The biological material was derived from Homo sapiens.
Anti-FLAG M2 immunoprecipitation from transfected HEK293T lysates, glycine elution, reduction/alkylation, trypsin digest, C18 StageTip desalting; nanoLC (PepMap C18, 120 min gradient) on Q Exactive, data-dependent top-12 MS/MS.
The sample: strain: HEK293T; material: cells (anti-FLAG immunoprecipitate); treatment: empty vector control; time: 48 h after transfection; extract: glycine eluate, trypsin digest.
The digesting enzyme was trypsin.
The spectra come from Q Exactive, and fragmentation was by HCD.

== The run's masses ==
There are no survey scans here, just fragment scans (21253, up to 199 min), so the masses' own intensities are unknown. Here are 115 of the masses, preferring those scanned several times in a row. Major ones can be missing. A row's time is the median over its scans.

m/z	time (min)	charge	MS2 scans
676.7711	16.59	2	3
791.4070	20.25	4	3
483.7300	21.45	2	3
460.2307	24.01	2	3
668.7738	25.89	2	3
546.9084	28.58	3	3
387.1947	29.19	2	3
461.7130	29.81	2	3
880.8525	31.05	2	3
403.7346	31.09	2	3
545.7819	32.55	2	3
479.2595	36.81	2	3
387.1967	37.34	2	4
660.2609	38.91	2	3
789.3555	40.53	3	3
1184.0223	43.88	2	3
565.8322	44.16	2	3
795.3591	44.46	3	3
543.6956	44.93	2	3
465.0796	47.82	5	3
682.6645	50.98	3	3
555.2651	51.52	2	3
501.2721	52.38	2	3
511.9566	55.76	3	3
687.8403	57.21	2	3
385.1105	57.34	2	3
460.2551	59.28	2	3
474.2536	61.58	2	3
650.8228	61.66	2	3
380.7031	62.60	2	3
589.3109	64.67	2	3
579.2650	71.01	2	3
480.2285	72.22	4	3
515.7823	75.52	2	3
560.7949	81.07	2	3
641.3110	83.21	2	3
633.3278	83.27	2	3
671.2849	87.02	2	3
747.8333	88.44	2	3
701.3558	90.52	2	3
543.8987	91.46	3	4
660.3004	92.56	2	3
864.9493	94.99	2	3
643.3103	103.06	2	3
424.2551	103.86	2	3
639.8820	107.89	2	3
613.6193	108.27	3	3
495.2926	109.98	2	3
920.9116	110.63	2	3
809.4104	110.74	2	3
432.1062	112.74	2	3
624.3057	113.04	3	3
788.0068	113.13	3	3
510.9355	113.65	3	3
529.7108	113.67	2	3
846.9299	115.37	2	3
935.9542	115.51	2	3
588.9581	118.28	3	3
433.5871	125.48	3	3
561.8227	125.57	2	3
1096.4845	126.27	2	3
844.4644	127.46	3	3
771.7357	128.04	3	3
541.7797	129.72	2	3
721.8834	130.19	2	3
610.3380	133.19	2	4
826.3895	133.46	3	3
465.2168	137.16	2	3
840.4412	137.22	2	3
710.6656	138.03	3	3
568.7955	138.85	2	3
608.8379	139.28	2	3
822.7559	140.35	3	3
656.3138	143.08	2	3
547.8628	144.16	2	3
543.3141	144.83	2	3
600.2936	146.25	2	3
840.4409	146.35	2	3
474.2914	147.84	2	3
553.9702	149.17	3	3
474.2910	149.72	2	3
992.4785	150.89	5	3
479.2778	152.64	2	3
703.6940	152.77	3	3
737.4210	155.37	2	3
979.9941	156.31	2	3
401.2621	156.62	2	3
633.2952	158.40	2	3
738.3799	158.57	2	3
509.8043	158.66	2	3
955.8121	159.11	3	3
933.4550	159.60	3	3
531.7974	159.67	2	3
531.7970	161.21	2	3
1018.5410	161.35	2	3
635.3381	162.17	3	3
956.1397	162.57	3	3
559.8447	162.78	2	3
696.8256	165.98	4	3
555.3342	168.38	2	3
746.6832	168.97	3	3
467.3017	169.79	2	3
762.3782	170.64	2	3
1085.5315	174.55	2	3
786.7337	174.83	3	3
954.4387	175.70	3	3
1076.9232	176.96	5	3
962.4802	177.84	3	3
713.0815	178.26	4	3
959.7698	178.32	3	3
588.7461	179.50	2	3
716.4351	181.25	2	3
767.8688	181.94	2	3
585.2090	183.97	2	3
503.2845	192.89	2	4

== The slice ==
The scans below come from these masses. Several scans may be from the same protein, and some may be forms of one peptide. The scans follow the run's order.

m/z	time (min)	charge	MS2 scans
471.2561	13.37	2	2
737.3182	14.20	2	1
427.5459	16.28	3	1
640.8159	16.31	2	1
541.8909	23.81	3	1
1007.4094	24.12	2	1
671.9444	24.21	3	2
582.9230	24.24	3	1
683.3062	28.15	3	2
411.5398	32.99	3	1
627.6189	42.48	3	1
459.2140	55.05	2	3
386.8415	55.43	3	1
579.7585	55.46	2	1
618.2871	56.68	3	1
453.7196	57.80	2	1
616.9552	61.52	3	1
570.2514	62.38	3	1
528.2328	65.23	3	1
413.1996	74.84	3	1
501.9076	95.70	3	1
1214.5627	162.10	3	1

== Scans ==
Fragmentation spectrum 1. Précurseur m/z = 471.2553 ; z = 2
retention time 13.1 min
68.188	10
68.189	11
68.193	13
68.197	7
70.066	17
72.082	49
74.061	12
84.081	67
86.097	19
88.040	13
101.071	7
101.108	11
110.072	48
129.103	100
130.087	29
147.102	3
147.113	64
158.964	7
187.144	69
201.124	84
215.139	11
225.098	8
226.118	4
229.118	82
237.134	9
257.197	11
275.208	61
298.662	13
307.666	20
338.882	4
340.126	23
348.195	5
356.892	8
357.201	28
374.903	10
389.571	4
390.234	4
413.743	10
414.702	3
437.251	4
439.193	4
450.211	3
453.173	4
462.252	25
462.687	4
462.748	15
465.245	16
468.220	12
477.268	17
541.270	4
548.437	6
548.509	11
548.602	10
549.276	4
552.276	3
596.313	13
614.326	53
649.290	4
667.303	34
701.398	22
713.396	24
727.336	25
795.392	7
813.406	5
Peak identities: 147.11: y1 +K; 275.21: y2 +K; 390.23: y3 +N[+0.9840]; 477.27: y4 +S; 614.33: y5 +H; 307.67: y5++; 713.40: y6 +V; 357.20: y6++; 413.74: y7++ +L; 229.12: b2 +DL; 465.25: b4 +VH; 552.28: b5 +S; 667.30: b6 +N[+0.9840]; 795.39: b7 +K; 129.10: y1-H2O; 130.09: y1-NH3; 257.20: y2-H2O; 596.31: y5-H2O; 298.66: y5-H2O++; 348.20: y6-H2O++; 649.29: b6-H2O; 88.04: a1; 201.12: a2; 437.25: a4; 462.25: precursor-H2O++; 462.75: precursor-NH3++; 225.10: internal HS; 237.13: internal VH; 340.13: internal HSN[+0.9840]; 439.19: internal VHSN[+0.9840]; 468.22: internal HSN[+0.9840]K; 72.08: imm. V; 84.08: imm. K-NH3; 86.10: imm. L/I; 101.11: imm. K; 110.07: imm. H
Peptide matches:
- DLVHSN[+0.9840]KK (confident)
From: Thyroid hormone receptor-associated protein 3 (THRAP3, Q9Y2W1)

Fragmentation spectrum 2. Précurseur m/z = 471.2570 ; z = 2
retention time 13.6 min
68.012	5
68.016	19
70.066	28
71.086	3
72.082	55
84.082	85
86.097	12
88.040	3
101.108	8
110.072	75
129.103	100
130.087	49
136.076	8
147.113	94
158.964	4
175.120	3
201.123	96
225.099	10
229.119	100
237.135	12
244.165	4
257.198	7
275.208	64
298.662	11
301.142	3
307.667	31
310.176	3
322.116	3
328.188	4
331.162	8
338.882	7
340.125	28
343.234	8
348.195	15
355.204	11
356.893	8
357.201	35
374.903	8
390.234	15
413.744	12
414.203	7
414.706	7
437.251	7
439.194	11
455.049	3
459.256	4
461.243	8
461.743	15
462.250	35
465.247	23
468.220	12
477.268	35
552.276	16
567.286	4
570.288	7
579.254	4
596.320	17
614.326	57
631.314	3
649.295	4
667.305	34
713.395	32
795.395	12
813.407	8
The same precursor as scan 1. The peaks in common include that scan's y2, y3, y4, y5, y5++, y6, y6++ and y7++.
Peak identities: 147.11: y1 +K; 275.21: y2 +K; 390.23: y3 +N[+0.9840]; 477.27: y4 +S; 614.33: y5 +H; 307.67: y5++; 713.40: y6 +V; 357.20: y6++; 413.74: y7++ +L; 229.12: b2 +DL; 328.19: b3 +V; 465.25: b4 +H; 552.28: b5 +S; 667.31: b6 +N[+0.9840]; 795.40: b7 +K; 129.10: y1-H2O; 130.09: y1-NH3; 257.20: y2-H2O; 459.26: y4-H2O; 596.32: y5-H2O; 298.66: y5-H2O++; 348.20: y6-H2O++; 310.18: b3-H2O; 649.30: b6-H2O; 88.04: a1; 201.12: a2; 437.25: a4; 462.25: precursor-H2O++; 225.10: internal HS; 237.14: internal VH; 322.12: internal HSN[+0.9840]-H2O; 331.16: internal SN[+0.9840]K; 340.13: internal HSN[+0.9840]; 439.19: internal VHSN[+0.9840]; 468.22: internal HSN[+0.9840]K; 72.08: imm. V; 84.08: imm. K-NH3; 86.10: imm. L/I; 101.11: imm. K; 110.07: imm. H
Peptide matches:
- DLVHSN[+0.9840]KK (confident)
From: Thyroid hormone receptor-associated protein 3 (THRAP3, Q9Y2W1)

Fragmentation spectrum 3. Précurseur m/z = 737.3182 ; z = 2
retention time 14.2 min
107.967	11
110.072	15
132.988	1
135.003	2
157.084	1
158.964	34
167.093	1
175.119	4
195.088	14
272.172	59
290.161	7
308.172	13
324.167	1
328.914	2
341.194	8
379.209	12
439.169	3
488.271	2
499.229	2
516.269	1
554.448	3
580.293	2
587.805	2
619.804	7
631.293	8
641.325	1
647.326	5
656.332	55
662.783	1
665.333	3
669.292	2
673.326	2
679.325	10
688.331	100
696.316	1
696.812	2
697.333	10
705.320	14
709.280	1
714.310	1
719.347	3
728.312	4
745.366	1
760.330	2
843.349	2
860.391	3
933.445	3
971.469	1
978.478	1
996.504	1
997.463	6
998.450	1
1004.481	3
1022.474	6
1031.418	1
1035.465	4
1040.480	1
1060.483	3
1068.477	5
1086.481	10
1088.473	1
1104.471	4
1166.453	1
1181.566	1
Peak identities: 175.12: y1 +R; 272.17: y2 +P; 439.17: y3 +S[+79.9663]; 714.31: y5 +M[+15.9949]K; 843.35: y6 +E; 1166.45: y9 +AHD; 195.09: b2 +HG; 308.17: b3 +L; 379.21: b4 +A; 516.27: b5 +H; 631.29: b6 +D; 760.33: b7 +E; 1035.47: b9 +M[+15.9949]K; 341.19: y3-H3PO4; 745.37: y6-H3PO4; 860.39: y7-H3PO4; 997.46: y8-H3PO4; 499.23: y8-H3PO4++; 1068.48: y9-H3PO4; 1181.57: y10-H3PO4; 619.80: y11-H3PO4++; 290.16: b3-H2O; 971.47: b9-CH4SO; 167.09: a2; 488.27: a5; 688.33: precursor-H3PO4++; 705.32: precursor-CH4SO++; 728.31: precursor-H2O++; 110.07: imm. H
Peptide matches:
- HGLAHDEM[+15.9949]KS[+79.9663]PR (confident)
From: Thyroid hormone receptor-associated protein 3 (THRAP3, Q9Y2W1)

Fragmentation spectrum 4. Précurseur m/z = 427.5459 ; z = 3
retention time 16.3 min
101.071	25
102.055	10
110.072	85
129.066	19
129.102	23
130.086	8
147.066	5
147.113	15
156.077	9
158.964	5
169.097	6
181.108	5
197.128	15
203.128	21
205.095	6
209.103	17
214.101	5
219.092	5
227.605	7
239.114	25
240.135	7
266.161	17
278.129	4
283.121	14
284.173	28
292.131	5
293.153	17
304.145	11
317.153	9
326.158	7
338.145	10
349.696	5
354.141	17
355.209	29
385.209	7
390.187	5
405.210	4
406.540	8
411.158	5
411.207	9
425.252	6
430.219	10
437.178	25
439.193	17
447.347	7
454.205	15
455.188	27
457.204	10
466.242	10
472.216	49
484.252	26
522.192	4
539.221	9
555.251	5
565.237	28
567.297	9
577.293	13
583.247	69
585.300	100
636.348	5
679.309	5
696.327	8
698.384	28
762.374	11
Peak identities: 147.11: y1 +K; 284.17: y2 +H; 355.21: y3 +A; 484.25: y4 +E; 585.30: y5 +T; 293.15: y5++; 698.38: y6 +I; 349.70: y6++; 239.11: b2 +HT; 354.14: b3 +D; 455.19: b4 +T; 583.25: b5 +Q; 292.13: b5++; 696.33: b6 +I; 129.10: y1-H2O; 130.09: y1-NH3; 266.16: y2-H2O; 466.24: y4-H2O; 405.21: y7-NH3++; 437.18: b4-H2O; 219.09: b4-H2O++; 565.24: b5-H2O; 283.12: b5-H2O++; 679.31: b6-NH3; 390.19: b7-H2O++; 555.25: a5; 181.11: internal AH-CO; 209.10: internal AH; 338.15: internal EAH; 439.19: internal TEAH; 101.07: imm. Q; 102.06: imm. E; 110.07: imm. H
Peptide matches:
- HTDTQITEAHK (confident)
From: Highly divergent homeobox (HDX, Q7Z353)

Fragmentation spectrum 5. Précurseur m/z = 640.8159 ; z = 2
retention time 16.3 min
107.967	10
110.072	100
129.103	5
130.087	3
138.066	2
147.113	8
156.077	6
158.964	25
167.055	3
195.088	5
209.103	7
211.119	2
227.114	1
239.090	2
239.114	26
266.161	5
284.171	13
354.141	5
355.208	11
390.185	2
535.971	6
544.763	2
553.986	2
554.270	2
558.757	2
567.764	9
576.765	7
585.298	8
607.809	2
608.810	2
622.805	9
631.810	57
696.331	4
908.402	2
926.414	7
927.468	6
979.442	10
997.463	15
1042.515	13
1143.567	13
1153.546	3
Same neutral mass as scan 4, in a different charge state and at about the same time. Recurring here: that scan's b2, b3, b6, y1, y2, y3 and y5.
Peak identities: 147.11: y1 +K; 284.17: y2 +H; 355.21: y3 +A; 585.30: y5 +TE; 1042.52: y9; 1143.57: y10 +T; 239.11: b2 +HT; 354.14: b3 +D; 696.33: b6 +TQI; 926.41: b8 +TE; 997.46: b9 +A; 567.76: b10++ +H; 129.10: y1-H2O; 130.09: y1-NH3; 266.16: y2-H2O; 390.19: b7-H2O++; 908.40: b8-H2O; 979.44: b9-H2O; 558.76: b10-H2O++; 211.12: a2; 631.81: precursor-H2O++; 209.10: internal AH; 110.07: imm. H
Peptide matches:
- HTDTQITEAHK (confident)
From: Highly divergent homeobox (HDX, Q7Z353)

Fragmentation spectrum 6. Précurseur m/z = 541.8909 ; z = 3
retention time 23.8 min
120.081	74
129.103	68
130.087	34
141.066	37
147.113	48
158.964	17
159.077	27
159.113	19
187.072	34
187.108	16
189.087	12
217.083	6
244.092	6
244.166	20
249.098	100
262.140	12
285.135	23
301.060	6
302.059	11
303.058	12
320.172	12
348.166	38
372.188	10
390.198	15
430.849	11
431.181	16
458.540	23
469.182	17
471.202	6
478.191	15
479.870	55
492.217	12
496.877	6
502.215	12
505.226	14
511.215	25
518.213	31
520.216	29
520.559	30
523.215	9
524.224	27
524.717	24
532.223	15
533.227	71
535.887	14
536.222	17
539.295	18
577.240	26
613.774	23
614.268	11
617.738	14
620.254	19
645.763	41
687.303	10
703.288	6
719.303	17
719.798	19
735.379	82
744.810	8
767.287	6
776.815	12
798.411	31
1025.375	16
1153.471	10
Peak identities: 147.11: y1 +K; 262.14: y2 +D; 390.20: y3 +Q; 505.23: y4 +D; 620.25: y5 +D; 767.29: y6 +M[+15.9949]; 1025.38: y8 +EE; 1153.47: y9 +K; 577.24: y9++; 645.76: y10++ +H; 430.85: y10+++; 719.30: y11++ +F; 479.87: y11+++; 776.82: y12++ +D; 518.21: y12+++; 187.07: b2 +AD; 471.20: b4 +FH; 617.74: b10++; 129.10: y1-H2O; 130.09: y1-NH3; 372.19: y3-H2O; 703.29: y6-CH4SO; 687.30: y11-CH4SO++; 159.08: a2; 520.56: precursor-CH4SO+++; 535.89: precursor-H2O+++; 536.22: precursor-NH3+++; 120.08: imm. F; 431.18: y10+++ isotope
Peptide matches:
- ADFHKEEM[+15.9949]DDQDK (confident)
From: Thyroid hormone receptor-associated protein 3 (THRAP3, Q9Y2W1)

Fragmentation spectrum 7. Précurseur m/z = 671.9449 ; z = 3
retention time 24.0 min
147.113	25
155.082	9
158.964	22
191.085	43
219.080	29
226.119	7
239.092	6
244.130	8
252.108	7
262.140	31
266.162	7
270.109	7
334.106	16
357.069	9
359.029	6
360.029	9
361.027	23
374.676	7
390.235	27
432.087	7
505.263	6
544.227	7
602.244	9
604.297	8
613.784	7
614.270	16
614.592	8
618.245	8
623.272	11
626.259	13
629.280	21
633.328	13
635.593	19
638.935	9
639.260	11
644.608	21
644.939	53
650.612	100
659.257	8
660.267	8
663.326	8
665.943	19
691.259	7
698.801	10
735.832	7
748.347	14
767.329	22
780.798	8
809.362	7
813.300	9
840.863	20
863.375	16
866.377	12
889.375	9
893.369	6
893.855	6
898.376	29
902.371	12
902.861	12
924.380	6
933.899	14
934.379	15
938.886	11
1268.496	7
Relative to scan 6, this peptide measures about 390.16 Da heavier. Shared peaks include scan 6's y1 and y2. Moved by the same mass, divided by the ion's charge: scan 6's y10++ to 840.86 (y13++ here).
Peak identities: 147.11: y1 +K; 262.14: y2 +D; 390.24: y3 +K; 505.26: y4 +D; 748.35: y6 +DQ; 374.68: y6++; 863.38: y7 +D; 1268.50: y10 +EEM[+15.9949]; 698.80: y11++ +K; 767.33: y12++ +H; 840.86: y13++ +F; 898.38: y14++ +D; 933.90: y15++ +A; 219.08: b2 +M[+15.9949]A; 334.11: b3 +D; 691.26: b11++; 244.13: y2-H2O; 866.38: y14-CH4SO++; 889.38: y14-H2O++; 155.08: b2-CH4SO; 270.11: b3-CH4SO; 191.09: a2; 650.61: precursor-CH4SO+++; 665.94: precursor-H2O+++; 266.16: internal HK
Peptide matches:
- M[+15.9949]ADFHKEEM[+15.9949]DDQDKDK (confident)
From: Thyroid hormone receptor-associated protein 3 (THRAP3, Q9Y2W1)

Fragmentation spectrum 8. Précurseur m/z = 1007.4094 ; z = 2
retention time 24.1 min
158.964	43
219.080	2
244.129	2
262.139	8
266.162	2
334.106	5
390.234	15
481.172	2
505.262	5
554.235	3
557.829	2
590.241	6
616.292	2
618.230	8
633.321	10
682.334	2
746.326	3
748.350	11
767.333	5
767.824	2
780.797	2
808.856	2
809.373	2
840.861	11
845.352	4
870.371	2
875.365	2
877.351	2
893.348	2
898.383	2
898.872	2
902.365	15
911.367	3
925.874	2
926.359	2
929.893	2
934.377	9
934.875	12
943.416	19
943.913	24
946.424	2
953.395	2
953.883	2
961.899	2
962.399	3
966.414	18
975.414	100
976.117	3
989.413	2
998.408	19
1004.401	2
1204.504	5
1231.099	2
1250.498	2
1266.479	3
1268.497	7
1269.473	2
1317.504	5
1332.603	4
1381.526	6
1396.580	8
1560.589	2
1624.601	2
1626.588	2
Same neutral mass as scan 7, in a different charge state and at about the same time. Shared peaks include scan 7's y2, y3, y4, y6, y10, y12++, y13++ and y14++.
Peak identities: 262.14: y2 +DK; 390.23: y3 +K; 505.26: y4 +D; 633.32: y5 +Q; 748.35: y6 +D; 1268.50: y10; 1396.58: y11 +K; 767.33: y12++ +H; 840.86: y13++ +F; 898.38: y14++ +D; 219.08: b2 +M[+15.9949]A; 334.11: b3 +D; 481.17: b4 +F; 618.23: b5 +H; 746.33: b6 +K; 875.37: b7 +E; 1004.40: b8 +E; 1266.48: b10 +M[+15.9949]D; 1381.53: b11 +D; 1624.60: b13 +QD; 934.38: b15++ +KD; 244.13: y2-H2O; 616.29: y5-NH3; 845.35: y7-H2O; 1204.50: y10-CH4SO; 1250.50: y10-H2O; 554.24: b5-CH4SO; 682.33: b6-CH4SO; 1317.50: b11-CH4SO; 1560.59: b13-CH4SO; 590.24: a5; 975.41: precursor-CH4SO++; 998.41: precursor-H2O++; 934.88: b15++ isotope
Peptide matches:
- M[+15.9949]ADFHKEEM[+15.9949]DDQDKDK (confident)
From: Thyroid hormone receptor-associated protein 3 (THRAP3, Q9Y2W1)

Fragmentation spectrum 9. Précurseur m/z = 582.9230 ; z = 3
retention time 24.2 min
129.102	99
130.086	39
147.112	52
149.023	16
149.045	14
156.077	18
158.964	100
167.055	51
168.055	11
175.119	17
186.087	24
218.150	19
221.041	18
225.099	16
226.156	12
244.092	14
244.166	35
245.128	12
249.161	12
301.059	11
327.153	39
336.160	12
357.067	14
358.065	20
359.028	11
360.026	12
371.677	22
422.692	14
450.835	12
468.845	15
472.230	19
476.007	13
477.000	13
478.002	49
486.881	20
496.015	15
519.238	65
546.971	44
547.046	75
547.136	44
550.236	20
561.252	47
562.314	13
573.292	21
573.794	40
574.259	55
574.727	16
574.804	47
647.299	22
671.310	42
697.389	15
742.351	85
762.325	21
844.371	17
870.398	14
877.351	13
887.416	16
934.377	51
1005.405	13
Peak identities: 147.11: y1 +K; 218.15: y2 +A; 519.24: y5 +GDE; 647.30: y6 +Q; 762.33: y7 +N[+0.9840]; 877.35: y8 +D; 934.38: y9 +G; 1005.41: y10 +A; 671.31: b6; 336.16: b6++; 742.35: b7 +A; 371.68: b7++; 870.40: b9 +AG; 129.10: y1-H2O; 130.09: y1-NH3; 327.15: b6-H2O++; 244.09: internal AGD
Peptide matches:
- DSRPSQAAGDN[+0.9840]QGDEAK (fairly confident)
From: Thyroid hormone receptor-associated protein 3 (THRAP3, Q9Y2W1)

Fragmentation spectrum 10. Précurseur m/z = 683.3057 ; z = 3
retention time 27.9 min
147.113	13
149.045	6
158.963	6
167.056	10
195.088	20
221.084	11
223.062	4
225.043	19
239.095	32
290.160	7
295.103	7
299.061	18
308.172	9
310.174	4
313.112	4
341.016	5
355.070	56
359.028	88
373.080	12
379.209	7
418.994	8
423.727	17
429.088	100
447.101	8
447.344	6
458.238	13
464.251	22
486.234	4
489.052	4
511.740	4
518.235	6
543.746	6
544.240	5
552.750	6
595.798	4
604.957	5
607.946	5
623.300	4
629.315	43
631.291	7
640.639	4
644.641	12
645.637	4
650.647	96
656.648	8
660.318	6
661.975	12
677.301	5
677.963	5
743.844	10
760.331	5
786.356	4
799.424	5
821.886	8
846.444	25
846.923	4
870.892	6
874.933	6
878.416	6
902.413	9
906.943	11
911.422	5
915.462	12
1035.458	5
Relative to scan 3, the neutral mass is about 574.27 Da heavier. Shared peaks include that scan's b2, b3, b4, b6, b7 and b9. Moved by the same mass: that scan's y2 to 846.44 (y7 here).
Peak identities: 147.11: y1 +K; 310.17: y2 +Y; 464.25: y4 +PG; 846.44: y7 +PRE; 423.73: y7++; 195.09: b2 +HG; 308.17: b3 +L; 379.21: b4 +A; 631.29: b6 +HD; 760.33: b7 +E; 1035.46: b9 +M[+15.9949]K; 518.24: b9++; 915.46: y8-H3PO4; 458.24: y8-H3PO4++; 595.80: y10-H3PO4++; 660.32: y11-H3PO4++; 786.36: y13-H3PO4++; 821.89: y14-H3PO4++; 878.42: y15-H3PO4++; 906.94: y16-H3PO4++; 290.16: b3-H2O; 552.75: b10-H3PO4++; 743.84: b13-H3PO4++; 902.41: b16-H3PO4++; 650.65: precursor-H3PO4+++; 661.98: precursor-CH4SO+++; 677.30: precursor-H2O+++
Peptide matches:
- HGLAHDEM[+15.9949]KS[+79.9663]PREPGYK (confident)
From: Thyroid hormone receptor-associated protein 3 (THRAP3, Q9Y2W1)

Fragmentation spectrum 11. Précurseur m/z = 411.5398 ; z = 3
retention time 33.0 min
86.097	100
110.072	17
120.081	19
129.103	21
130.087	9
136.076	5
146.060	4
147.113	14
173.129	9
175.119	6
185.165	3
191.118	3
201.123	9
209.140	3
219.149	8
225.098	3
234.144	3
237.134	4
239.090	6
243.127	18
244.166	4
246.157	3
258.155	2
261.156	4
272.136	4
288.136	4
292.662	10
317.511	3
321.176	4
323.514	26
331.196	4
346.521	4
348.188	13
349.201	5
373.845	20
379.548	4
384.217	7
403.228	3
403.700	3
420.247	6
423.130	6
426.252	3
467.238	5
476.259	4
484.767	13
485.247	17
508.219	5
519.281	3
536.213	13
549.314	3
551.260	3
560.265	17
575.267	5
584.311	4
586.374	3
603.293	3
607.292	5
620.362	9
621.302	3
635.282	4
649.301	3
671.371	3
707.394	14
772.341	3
Peak identities: 147.11: y1 +K; 261.16: y2 +N; 348.19: y3 +S; 485.25: y4 +H; 243.13: y4++; 584.31: y5 +V; 292.66: y5++; 349.20: y6++ +L; 484.77: y8++ +RD; 323.51: y8+++; 560.27: y9++ +C[+47.9847]; 373.85: y9+++; 536.21: b4; 649.30: b5 +L; 129.10: y1-H2O; 130.09: y1-NH3; 467.24: y4-H2O; 476.26: y8-NH3++; 551.26: y9-H2O++; 508.22: a4; 621.30: a5; 209.14: internal VH-CO; 225.10: internal HS; 237.13: internal VH; 272.14: internal RD; 423.13: internal C[+47.9847]RD; 86.10: imm. L/I; 110.07: imm. H
Peptide matches:
- LC[+47.9847]RDLVHSNK (fairly confident)
From: Thyroid hormone receptor-associated protein 3 (THRAP3, Q9Y2W1)

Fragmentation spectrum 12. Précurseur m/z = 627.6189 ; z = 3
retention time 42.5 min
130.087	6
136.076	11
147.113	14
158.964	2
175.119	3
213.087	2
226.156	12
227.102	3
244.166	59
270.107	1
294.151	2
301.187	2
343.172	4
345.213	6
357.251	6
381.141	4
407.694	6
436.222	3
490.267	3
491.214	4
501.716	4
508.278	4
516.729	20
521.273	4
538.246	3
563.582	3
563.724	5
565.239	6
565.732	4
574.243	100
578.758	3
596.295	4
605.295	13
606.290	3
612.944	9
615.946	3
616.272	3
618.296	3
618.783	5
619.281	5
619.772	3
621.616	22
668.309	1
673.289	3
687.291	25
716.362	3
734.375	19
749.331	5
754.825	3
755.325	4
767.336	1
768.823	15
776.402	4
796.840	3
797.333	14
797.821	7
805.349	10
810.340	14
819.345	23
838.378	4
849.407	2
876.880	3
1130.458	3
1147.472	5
Peak identities: 147.11: y1 +K; 244.17: y2 +P; 345.21: y3 +T; 508.28: y4 +Y; 734.38: y6 +PE; 849.41: y7 +D; 343.17: b5++; 407.69: b6++ +E; 516.73: b7++ +W[+31.9898]; 1147.47: b8 +D; 574.24: b8++; 687.29: b10++ +PE; 768.82: b11++ +Y; 819.35: b12++ +T; 130.09: y1-NH3; 226.16: y2-H2O; 490.27: y4-H2O; 716.36: y6-H2O; 796.84: y12-H2O++; 797.33: y12-NH3++; 668.31: b5-NH3; 1130.46: b8-NH3; 565.24: b8-H2O++; 565.73: b8-NH3++; 810.34: b12-H2O++; 621.62: precursor-H2O+++; 213.09: internal DP; 227.10: internal PE; 491.21: internal PEYT; 136.08: imm. Y
Peptide matches:
- RNREEEW[+31.9898]DPEYTPK (fairly confident)
From: Thyroid hormone receptor-associated protein 3 (THRAP3, Q9Y2W1)

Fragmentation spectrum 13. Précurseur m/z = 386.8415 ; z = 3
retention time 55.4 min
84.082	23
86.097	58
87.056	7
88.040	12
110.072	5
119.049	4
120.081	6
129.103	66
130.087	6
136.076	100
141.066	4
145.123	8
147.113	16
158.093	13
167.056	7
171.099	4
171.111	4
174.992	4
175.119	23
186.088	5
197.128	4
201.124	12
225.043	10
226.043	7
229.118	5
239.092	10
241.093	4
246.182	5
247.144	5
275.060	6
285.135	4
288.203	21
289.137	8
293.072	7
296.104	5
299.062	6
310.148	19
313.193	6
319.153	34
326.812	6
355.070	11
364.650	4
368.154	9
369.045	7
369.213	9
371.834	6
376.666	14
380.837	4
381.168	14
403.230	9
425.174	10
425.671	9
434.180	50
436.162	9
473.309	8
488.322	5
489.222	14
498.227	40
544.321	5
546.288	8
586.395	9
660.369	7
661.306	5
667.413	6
Peak identities: 175.12: y1 +R; 288.20: y2 +L; 319.15: y5++ +PVD[+37.9469]; 376.67: y6++ +D; 434.18: y7++ +D; 498.23: y8++ +K; 436.16: b7++; 158.09: y1-NH3; 310.15: y5-H2O++; 368.15: y6-NH3++; 425.17: y7-H2O++; 425.67: y7-NH3++; 489.22: y8-H2O++; 380.84: precursor-H2O+++; 381.17: precursor-NH3+++; 197.13: internal PV; 84.08: imm. K-NH3; 86.10: imm. L/I; 88.04: imm. D; 136.08: imm. Y
Peptide matches:
- YKDDPVDLR with a calcium ion in place of two protons (+37.947 Da); the site is not settled (fairly confident)
From: Thyroid hormone receptor-associated protein 3 (THRAP3, Q9Y2W1)

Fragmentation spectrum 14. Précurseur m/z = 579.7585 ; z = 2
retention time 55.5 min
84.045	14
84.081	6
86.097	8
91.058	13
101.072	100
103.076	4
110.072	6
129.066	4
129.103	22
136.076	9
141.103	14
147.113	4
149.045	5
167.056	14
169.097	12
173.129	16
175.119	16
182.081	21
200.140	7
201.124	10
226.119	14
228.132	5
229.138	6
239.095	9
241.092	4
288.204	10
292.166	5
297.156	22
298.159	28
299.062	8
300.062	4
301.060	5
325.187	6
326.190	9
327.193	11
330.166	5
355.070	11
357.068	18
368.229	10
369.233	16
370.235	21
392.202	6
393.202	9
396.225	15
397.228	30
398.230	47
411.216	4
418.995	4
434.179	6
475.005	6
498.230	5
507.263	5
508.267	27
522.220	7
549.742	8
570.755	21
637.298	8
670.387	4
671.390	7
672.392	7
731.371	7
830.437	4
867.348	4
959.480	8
Peak identities: -
Peptide matches: unassigned

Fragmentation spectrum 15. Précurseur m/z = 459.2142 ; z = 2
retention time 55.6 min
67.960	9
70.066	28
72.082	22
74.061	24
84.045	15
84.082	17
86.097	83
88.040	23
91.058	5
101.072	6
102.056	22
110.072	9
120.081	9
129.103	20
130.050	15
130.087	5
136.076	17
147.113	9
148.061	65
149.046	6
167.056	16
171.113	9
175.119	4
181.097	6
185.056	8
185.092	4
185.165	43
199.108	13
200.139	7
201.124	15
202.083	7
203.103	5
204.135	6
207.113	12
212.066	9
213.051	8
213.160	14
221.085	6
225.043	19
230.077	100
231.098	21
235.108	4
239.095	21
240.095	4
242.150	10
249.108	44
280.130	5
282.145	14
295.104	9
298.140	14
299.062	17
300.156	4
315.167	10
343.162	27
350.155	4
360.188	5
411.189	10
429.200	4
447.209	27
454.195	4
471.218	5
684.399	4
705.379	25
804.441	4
Peak identities: 148.06: y1 +E; 249.11: y2 +T; 350.16: y3 +T; 447.21: y4 +P; 230.08: b2 +DN; 343.16: b3 +I; 471.22: b4 +Q; 130.05: y1-H2O; 231.10: y2-H2O; 429.20: y4-H2O; 212.07: b2-H2O; 213.05: b2-NH3; 454.20: b4-NH3; 88.04: a1; 202.08: a2; 315.17: a3; 171.11: internal PT-CO; 181.10: internal PT-H2O; 185.09: internal TT-H2O; 199.11: internal PT; 203.10: internal TT; 242.15: internal IQ; 282.15: internal PTT-H2O; 300.16: internal PTT; 70.07: imm. P; 74.06: imm. T; 84.05: imm. E-H2O; 86.10: imm. L/I; 101.07: imm. Q; 102.06: imm. E
Peptide matches:
- DNIQPTTE (confident)
From: Thyroid hormone receptor-associated protein 3 (THRAP3, Q9Y2W1)

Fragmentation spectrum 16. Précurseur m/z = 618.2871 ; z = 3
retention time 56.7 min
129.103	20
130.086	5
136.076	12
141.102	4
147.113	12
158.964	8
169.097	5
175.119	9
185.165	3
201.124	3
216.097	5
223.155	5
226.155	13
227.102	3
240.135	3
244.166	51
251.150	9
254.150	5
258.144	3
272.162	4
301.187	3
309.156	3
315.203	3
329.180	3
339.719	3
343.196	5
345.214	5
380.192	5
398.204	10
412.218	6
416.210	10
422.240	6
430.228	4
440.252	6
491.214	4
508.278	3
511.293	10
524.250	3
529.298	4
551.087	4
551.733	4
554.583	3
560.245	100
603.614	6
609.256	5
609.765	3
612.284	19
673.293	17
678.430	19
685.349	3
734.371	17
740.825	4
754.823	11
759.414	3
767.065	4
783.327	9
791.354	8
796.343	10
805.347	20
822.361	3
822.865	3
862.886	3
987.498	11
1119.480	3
Peak identities: 147.11: y1 +K; 244.17: y2 +P; 345.21: y3 +T; 508.28: y4 +Y; 734.37: y6 +PE; 1119.48: b8; 560.25: b8++; 673.29: b10++ +PE; 754.82: b11++ +Y; 805.35: b12++ +T; 129.10: y1-H2O; 130.09: y1-NH3; 226.16: y2-H2O; 551.73: b8-NH3++; 796.34: b12-H2O++; 612.28: precursor-H2O+++; 227.10: internal PE; 491.21: internal PEYT; 136.08: imm. Y
Peptide matches:
- RNREEEW[+3.9949]DPEYTPK (doubtful)
From: Thyroid hormone receptor-associated protein 3 (THRAP3, Q9Y2W1), if the peptide is right

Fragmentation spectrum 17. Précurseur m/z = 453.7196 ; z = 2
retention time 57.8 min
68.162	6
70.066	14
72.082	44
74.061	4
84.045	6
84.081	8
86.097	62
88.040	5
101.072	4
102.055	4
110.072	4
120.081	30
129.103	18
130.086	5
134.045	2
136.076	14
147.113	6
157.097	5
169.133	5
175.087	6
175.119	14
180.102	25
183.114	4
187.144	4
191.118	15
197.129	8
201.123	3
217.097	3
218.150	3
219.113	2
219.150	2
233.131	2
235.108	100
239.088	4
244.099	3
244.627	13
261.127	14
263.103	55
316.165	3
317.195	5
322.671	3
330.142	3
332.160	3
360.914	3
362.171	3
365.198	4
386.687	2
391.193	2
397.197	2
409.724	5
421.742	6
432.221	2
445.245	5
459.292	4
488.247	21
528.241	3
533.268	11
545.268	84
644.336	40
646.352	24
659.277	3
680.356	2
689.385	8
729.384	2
Peak identities: 175.12: y1 +R; 391.19: y3 +SE; 488.25: y4 +P; 244.63: y4++; 545.27: y5 +G; 644.34: y6 +V; 322.67: y6++; 263.10: b2 +DF; 362.17: b3 +V; 528.24: y5-NH3; 88.04: a1; 235.11: a2; 129.10: internal VG-CO; 157.10: internal VG; 70.07: imm. P; 72.08: imm. V; 84.05: imm. E-H2O; 102.06: imm. E; 120.08: imm. F
Peptide matches:
- DFVGPSER (confident)
From: Thyroid hormone receptor-associated protein 3 (THRAP3, Q9Y2W1)

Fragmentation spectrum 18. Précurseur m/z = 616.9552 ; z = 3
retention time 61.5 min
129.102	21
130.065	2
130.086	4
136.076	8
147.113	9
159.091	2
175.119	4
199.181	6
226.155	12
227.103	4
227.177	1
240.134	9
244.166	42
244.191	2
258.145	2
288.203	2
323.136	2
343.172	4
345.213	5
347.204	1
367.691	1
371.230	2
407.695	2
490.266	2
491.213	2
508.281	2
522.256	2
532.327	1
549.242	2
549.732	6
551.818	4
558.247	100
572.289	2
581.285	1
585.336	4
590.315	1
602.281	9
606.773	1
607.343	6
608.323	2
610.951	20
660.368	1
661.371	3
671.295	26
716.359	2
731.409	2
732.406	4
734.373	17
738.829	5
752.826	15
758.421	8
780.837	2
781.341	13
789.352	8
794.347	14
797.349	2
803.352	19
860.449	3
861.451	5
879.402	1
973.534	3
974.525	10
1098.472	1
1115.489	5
Relative to scan 12, this peptide measures about 31.99 Da lighter. The peaks in common include that scan's b5++, b6++, y1, y2, y3, y4 and y6. Moved by the same mass, divided by the ion's charge: scan 12's b8 to 1115.49, b8++ to 558.25, b10++ to 671.30, b11++ to 752.83, b12++ to 803.35.
Peak identities: 147.11: y1 +K; 244.17: y2 +P; 345.21: y3 +T; 508.28: y4 +Y; 734.37: y6 +PE; 367.69: y6++; 343.17: b5++; 407.70: b6++ +E; 1115.49: b8 +WD; 558.25: b8++; 606.77: b9++ +P; 671.30: b10++ +E; 752.83: b11++ +Y; 803.35: b12++ +T; 129.10: y1-H2O; 130.09: y1-NH3; 226.16: y2-H2O; 490.27: y4-H2O; 716.36: y6-H2O; 781.34: y12-NH3++; 797.35: b6-NH3; 549.24: b8-H2O++; 549.73: b8-NH3++; 794.35: b12-H2O++; 610.95: precursor-H2O+++; 227.10: internal PE; 491.21: internal PEYT; 136.08: imm. Y; 159.09: imm. W
Peptide matches:
- RNREEEWDPEYTPK (confident)
From: Thyroid hormone receptor-associated protein 3 (THRAP3, Q9Y2W1)

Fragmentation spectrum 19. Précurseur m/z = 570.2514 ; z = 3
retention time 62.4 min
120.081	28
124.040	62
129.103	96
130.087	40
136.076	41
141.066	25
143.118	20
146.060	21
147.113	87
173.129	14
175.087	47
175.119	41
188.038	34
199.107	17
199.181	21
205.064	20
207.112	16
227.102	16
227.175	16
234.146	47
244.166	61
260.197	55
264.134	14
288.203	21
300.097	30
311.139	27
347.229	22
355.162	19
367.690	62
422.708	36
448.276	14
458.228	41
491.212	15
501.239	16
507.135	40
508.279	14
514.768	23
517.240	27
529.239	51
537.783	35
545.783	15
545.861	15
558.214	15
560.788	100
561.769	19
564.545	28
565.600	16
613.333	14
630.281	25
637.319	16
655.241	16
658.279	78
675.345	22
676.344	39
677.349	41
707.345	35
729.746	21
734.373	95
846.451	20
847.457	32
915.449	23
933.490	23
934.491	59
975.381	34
Compared with scan 18, the neutral mass is about 140.11 Da lighter. Recurring here: that scan's y1, y2, y4, y6 and y6++. Moved by the same mass: scan 18's b8 to 975.38 (b7 here).
Peak identities: 147.11: y1 +K; 244.17: y2 +P; 508.28: y4 +YT; 637.32: y5 +E; 734.37: y6 +P; 367.69: y6++; 529.24: b4; 658.28: b5 +E; 975.38: b7 +W[+15.9949]D; 129.10: y1-H2O; 130.09: y1-NH3; 517.24: y8-H2O++; 501.24: a4; 630.28: a5; 491.21: internal PEYT; 136.08: imm. Y
Peptide matches:
- NREEEW[+15.9949]DPEYTPK (leaning)
From: Thyroid hormone receptor-associated protein 3 (THRAP3, Q9Y2W1), if the peptide is right

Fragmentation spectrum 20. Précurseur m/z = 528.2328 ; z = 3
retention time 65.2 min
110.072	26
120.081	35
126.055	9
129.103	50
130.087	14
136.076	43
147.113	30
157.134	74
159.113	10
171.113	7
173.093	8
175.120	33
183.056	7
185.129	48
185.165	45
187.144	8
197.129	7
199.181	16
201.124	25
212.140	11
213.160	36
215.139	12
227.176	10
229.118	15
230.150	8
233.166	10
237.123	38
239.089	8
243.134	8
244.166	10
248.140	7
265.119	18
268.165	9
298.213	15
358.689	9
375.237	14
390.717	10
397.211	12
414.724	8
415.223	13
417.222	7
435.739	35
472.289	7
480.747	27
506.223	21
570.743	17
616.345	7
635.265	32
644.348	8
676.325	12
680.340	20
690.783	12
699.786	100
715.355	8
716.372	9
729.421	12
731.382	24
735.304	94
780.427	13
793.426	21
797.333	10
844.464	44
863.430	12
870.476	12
Peak identities: 175.12: y1 +R; 375.24: y3 +VT; 506.22: y8++; 570.74: y9++ +E; 635.27: y10++ +E; 699.79: y11++ +E; 735.30: y12++ +A; 185.13: b2 +LA; 237.12: y4-NH3++; 690.78: y11-H2O++; 157.13: a2
Peptide matches:
- LAEEESC[+45.9877]REDVTR (confident)
From: Golgi apparatus protein 1 (GLG1, Q92896)

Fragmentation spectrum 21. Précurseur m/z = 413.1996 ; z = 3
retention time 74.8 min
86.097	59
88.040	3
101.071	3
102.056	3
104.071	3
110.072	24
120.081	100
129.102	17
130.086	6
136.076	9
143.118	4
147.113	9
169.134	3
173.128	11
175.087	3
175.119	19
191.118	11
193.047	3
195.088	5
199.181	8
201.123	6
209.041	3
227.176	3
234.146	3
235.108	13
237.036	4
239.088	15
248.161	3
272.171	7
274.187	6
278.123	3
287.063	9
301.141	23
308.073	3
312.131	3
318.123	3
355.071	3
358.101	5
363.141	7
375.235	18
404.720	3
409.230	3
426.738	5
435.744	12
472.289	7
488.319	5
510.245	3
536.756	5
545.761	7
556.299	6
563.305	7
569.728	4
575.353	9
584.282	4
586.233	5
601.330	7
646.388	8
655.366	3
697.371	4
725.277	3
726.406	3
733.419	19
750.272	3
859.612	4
Peak identities: 175.12: y1 +R; 274.19: y2 +V; 375.24: y3 +T; 488.32: y4 +L; 575.35: y5 +S; 646.39: y6 +A; 733.42: y7 +S; 435.74: y8++ +H; 510.25: y9++ +C[+45.9877]; 545.76: y10++ +A; 750.27: b7; 426.74: y8-H2O++; 536.76: y10-H2O++; 191.12: a2; 173.13: internal SL-CO; 201.12: internal SL; 287.06: internal C[+45.9877]H; 358.10: internal AC[+45.9877]H; 86.10: imm. L/I; 110.07: imm. H; 120.08: imm. F
Peptide matches:
- FAC[+45.9877]HSASLTVR (confident)
From: Non-POU domain-containing octamer-binding protein (NONO, Q15233)

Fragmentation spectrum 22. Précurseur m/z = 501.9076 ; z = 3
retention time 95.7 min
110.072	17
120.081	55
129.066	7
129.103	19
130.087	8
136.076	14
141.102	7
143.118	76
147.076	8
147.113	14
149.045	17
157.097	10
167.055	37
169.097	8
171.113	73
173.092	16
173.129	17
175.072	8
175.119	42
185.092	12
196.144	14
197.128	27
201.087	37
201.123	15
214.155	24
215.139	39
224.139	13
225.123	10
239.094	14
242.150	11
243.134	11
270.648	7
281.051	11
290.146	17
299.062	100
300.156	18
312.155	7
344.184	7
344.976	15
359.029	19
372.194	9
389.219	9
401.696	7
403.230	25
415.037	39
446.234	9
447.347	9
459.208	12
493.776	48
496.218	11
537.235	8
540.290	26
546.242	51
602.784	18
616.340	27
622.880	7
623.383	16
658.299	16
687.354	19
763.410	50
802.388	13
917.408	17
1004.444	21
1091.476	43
Peak identities: 175.12: y1 +R; 290.15: y2 +D; 403.23: y3 +L; 540.29: y4 +H; 270.65: y4++; 687.35: y5 +F; 344.18: y5++; 802.39: y6 +D; 401.70: y6++; 917.41: y7 +D; 459.21: y7++; 1004.44: y8 +S; 1091.48: y9 +S; 546.24: y9++; 602.78: y10++ +L; 171.11: b2 +VA; 300.16: b3 +E; 537.24: y9-H2O++; 658.30: y11-H2O++; 143.12: a2; 147.08: internal SS-CO; 173.09: internal AE-CO; 173.13: internal LS-CO; 175.07: internal SS; 201.09: internal AE; 201.12: internal LS; 215.14: internal EL-CO; 225.12: internal EL-H2O; 243.13: internal EL; 110.07: imm. H; 120.08: imm. F
Peptide matches:
- VAELSSDDFHLDR (confident)
From: Golgi apparatus protein 1 (GLG1, Q92896)

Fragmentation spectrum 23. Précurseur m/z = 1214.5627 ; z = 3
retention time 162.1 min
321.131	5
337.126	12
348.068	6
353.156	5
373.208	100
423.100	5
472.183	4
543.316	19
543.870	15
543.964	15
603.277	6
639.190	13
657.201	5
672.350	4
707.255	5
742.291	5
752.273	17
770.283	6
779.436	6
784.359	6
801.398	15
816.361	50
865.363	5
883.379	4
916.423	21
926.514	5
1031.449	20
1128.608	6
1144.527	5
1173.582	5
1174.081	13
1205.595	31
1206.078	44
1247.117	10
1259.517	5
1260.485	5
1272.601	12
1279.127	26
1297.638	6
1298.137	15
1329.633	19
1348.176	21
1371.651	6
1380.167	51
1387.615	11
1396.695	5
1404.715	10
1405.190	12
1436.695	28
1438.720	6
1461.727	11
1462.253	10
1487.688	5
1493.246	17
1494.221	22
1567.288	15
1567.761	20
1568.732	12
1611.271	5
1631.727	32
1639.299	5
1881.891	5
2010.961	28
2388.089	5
Peak identities: 373.21: y3 +PEK; 543.32: y5 +GL; 672.35: y6 +E; 801.40: y7 +E; 916.42: y8 +D; 1031.45: y9 +D; 1144.53: y10 +L; 1272.60: y11 +Q; 1387.62: y12 +D; 1631.73: y14 +PM[+15.9949]; 816.36: y14++; 1205.60: y21++; 1279.13: y22++ +F; 1329.63: y23++ +T; 1380.17: y24++ +T; 1436.70: y25++ +L; 1493.25: y26++ +L; 423.10: b4; 657.20: b6 +SF; 770.28: b7 +L; 883.38: b8 +L; 1881.89: b17; 2010.96: b18 +E; 784.36: y7-NH3; 1173.58: y21-CH4SO++; 1247.12: y22-CH4SO++; 1297.64: y23-CH4SO++; 1371.65: y24-NH3++; 348.07: b3-H2O; 639.19: b6-H2O; 752.27: b7-H2O; 865.36: b8-H2O; 742.29: a7; 1174.08: y21-CH4SO++ isotope; 1298.14: y23-CH4SO++ isotope
Peptide matches:
- C[+45.9877]SEGSFLLTTFPRPVTVEPM[+15.9949]DQLDDEEGLPEK (confident)
From: Non-POU domain-containing octamer-binding protein (NONO, Q15233)

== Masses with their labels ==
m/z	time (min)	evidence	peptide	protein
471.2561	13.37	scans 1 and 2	DLVHSN[+0.9840]KK	THRAP3
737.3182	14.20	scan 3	HGLAHDEM[+15.9949]KS[+79.9663]PR	THRAP3
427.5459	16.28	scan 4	HTDTQITEAHK	HDX
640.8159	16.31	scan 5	HTDTQITEAHK	HDX
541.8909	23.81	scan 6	ADFHKEEM[+15.9949]DDQDK	THRAP3
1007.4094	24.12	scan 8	M[+15.9949]ADFHKEEM[+15.9949]DDQDKDK	THRAP3
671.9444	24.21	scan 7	M[+15.9949]ADFHKEEM[+15.9949]DDQDKDK	THRAP3
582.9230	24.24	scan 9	DSRPSQAAGDN[+0.9840]QGDEAK	THRAP3
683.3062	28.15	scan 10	HGLAHDEM[+15.9949]KS[+79.9663]PREPGYK	THRAP3
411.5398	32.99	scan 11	LC[+47.9847]RDLVHSNK	THRAP3
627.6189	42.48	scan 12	RNREEEW[+31.9898]DPEYTPK	THRAP3
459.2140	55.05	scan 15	DNIQPTTE	THRAP3
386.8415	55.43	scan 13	YKDDPVDLR with a calcium ion in place of two protons (+37.947 Da); the site is not settled	THRAP3
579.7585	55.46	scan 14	no label	-
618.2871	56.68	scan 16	RNREEEW[+3.9949]DPEYTPK (only a guess)	THRAP3, if the peptide is right
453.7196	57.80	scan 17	DFVGPSER	THRAP3
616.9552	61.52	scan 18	RNREEEWDPEYTPK	THRAP3
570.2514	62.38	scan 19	NREEEW[+15.9949]DPEYTPK (uncertain)	THRAP3, if the peptide is right
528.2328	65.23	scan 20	LAEEESC[+45.9877]REDVTR	GLG1
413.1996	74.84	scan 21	FAC[+45.9877]HSASLTVR	NONO
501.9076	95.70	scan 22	VAELSSDDFHLDR	GLG1
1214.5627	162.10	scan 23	C[+45.9877]SEGSFLLTTFPRPVTVEPM[+15.9949]DQLDDEEGLPEK	NONO

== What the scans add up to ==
- Scans 1, 2, 3, 6, 7, 8, 9, 10, 11, 12, 13, 15, 17 and 18: 11 peptides of Thyroid hormone receptor-associated protein 3 (THRAP3, Q9Y2W1). These scans cover residues 186-202, 422-437, 593-603, 689-705, 710-718, 818-825, 863-876 and 948-955 of its 955 residues. Scans 16 and 19 may belong here too.
- Scans 20 and 22: 2 peptides of Golgi apparatus protein 1 (GLG1, Q92896). These scans cover residues 112-124 and 298-310 of its 1179 residues.
- Scans 21 and 23: 2 peptides of Non-POU domain-containing octamer-binding protein (NONO, Q15233). These scans cover residues 143-153 and 208-239 of its 471 residues.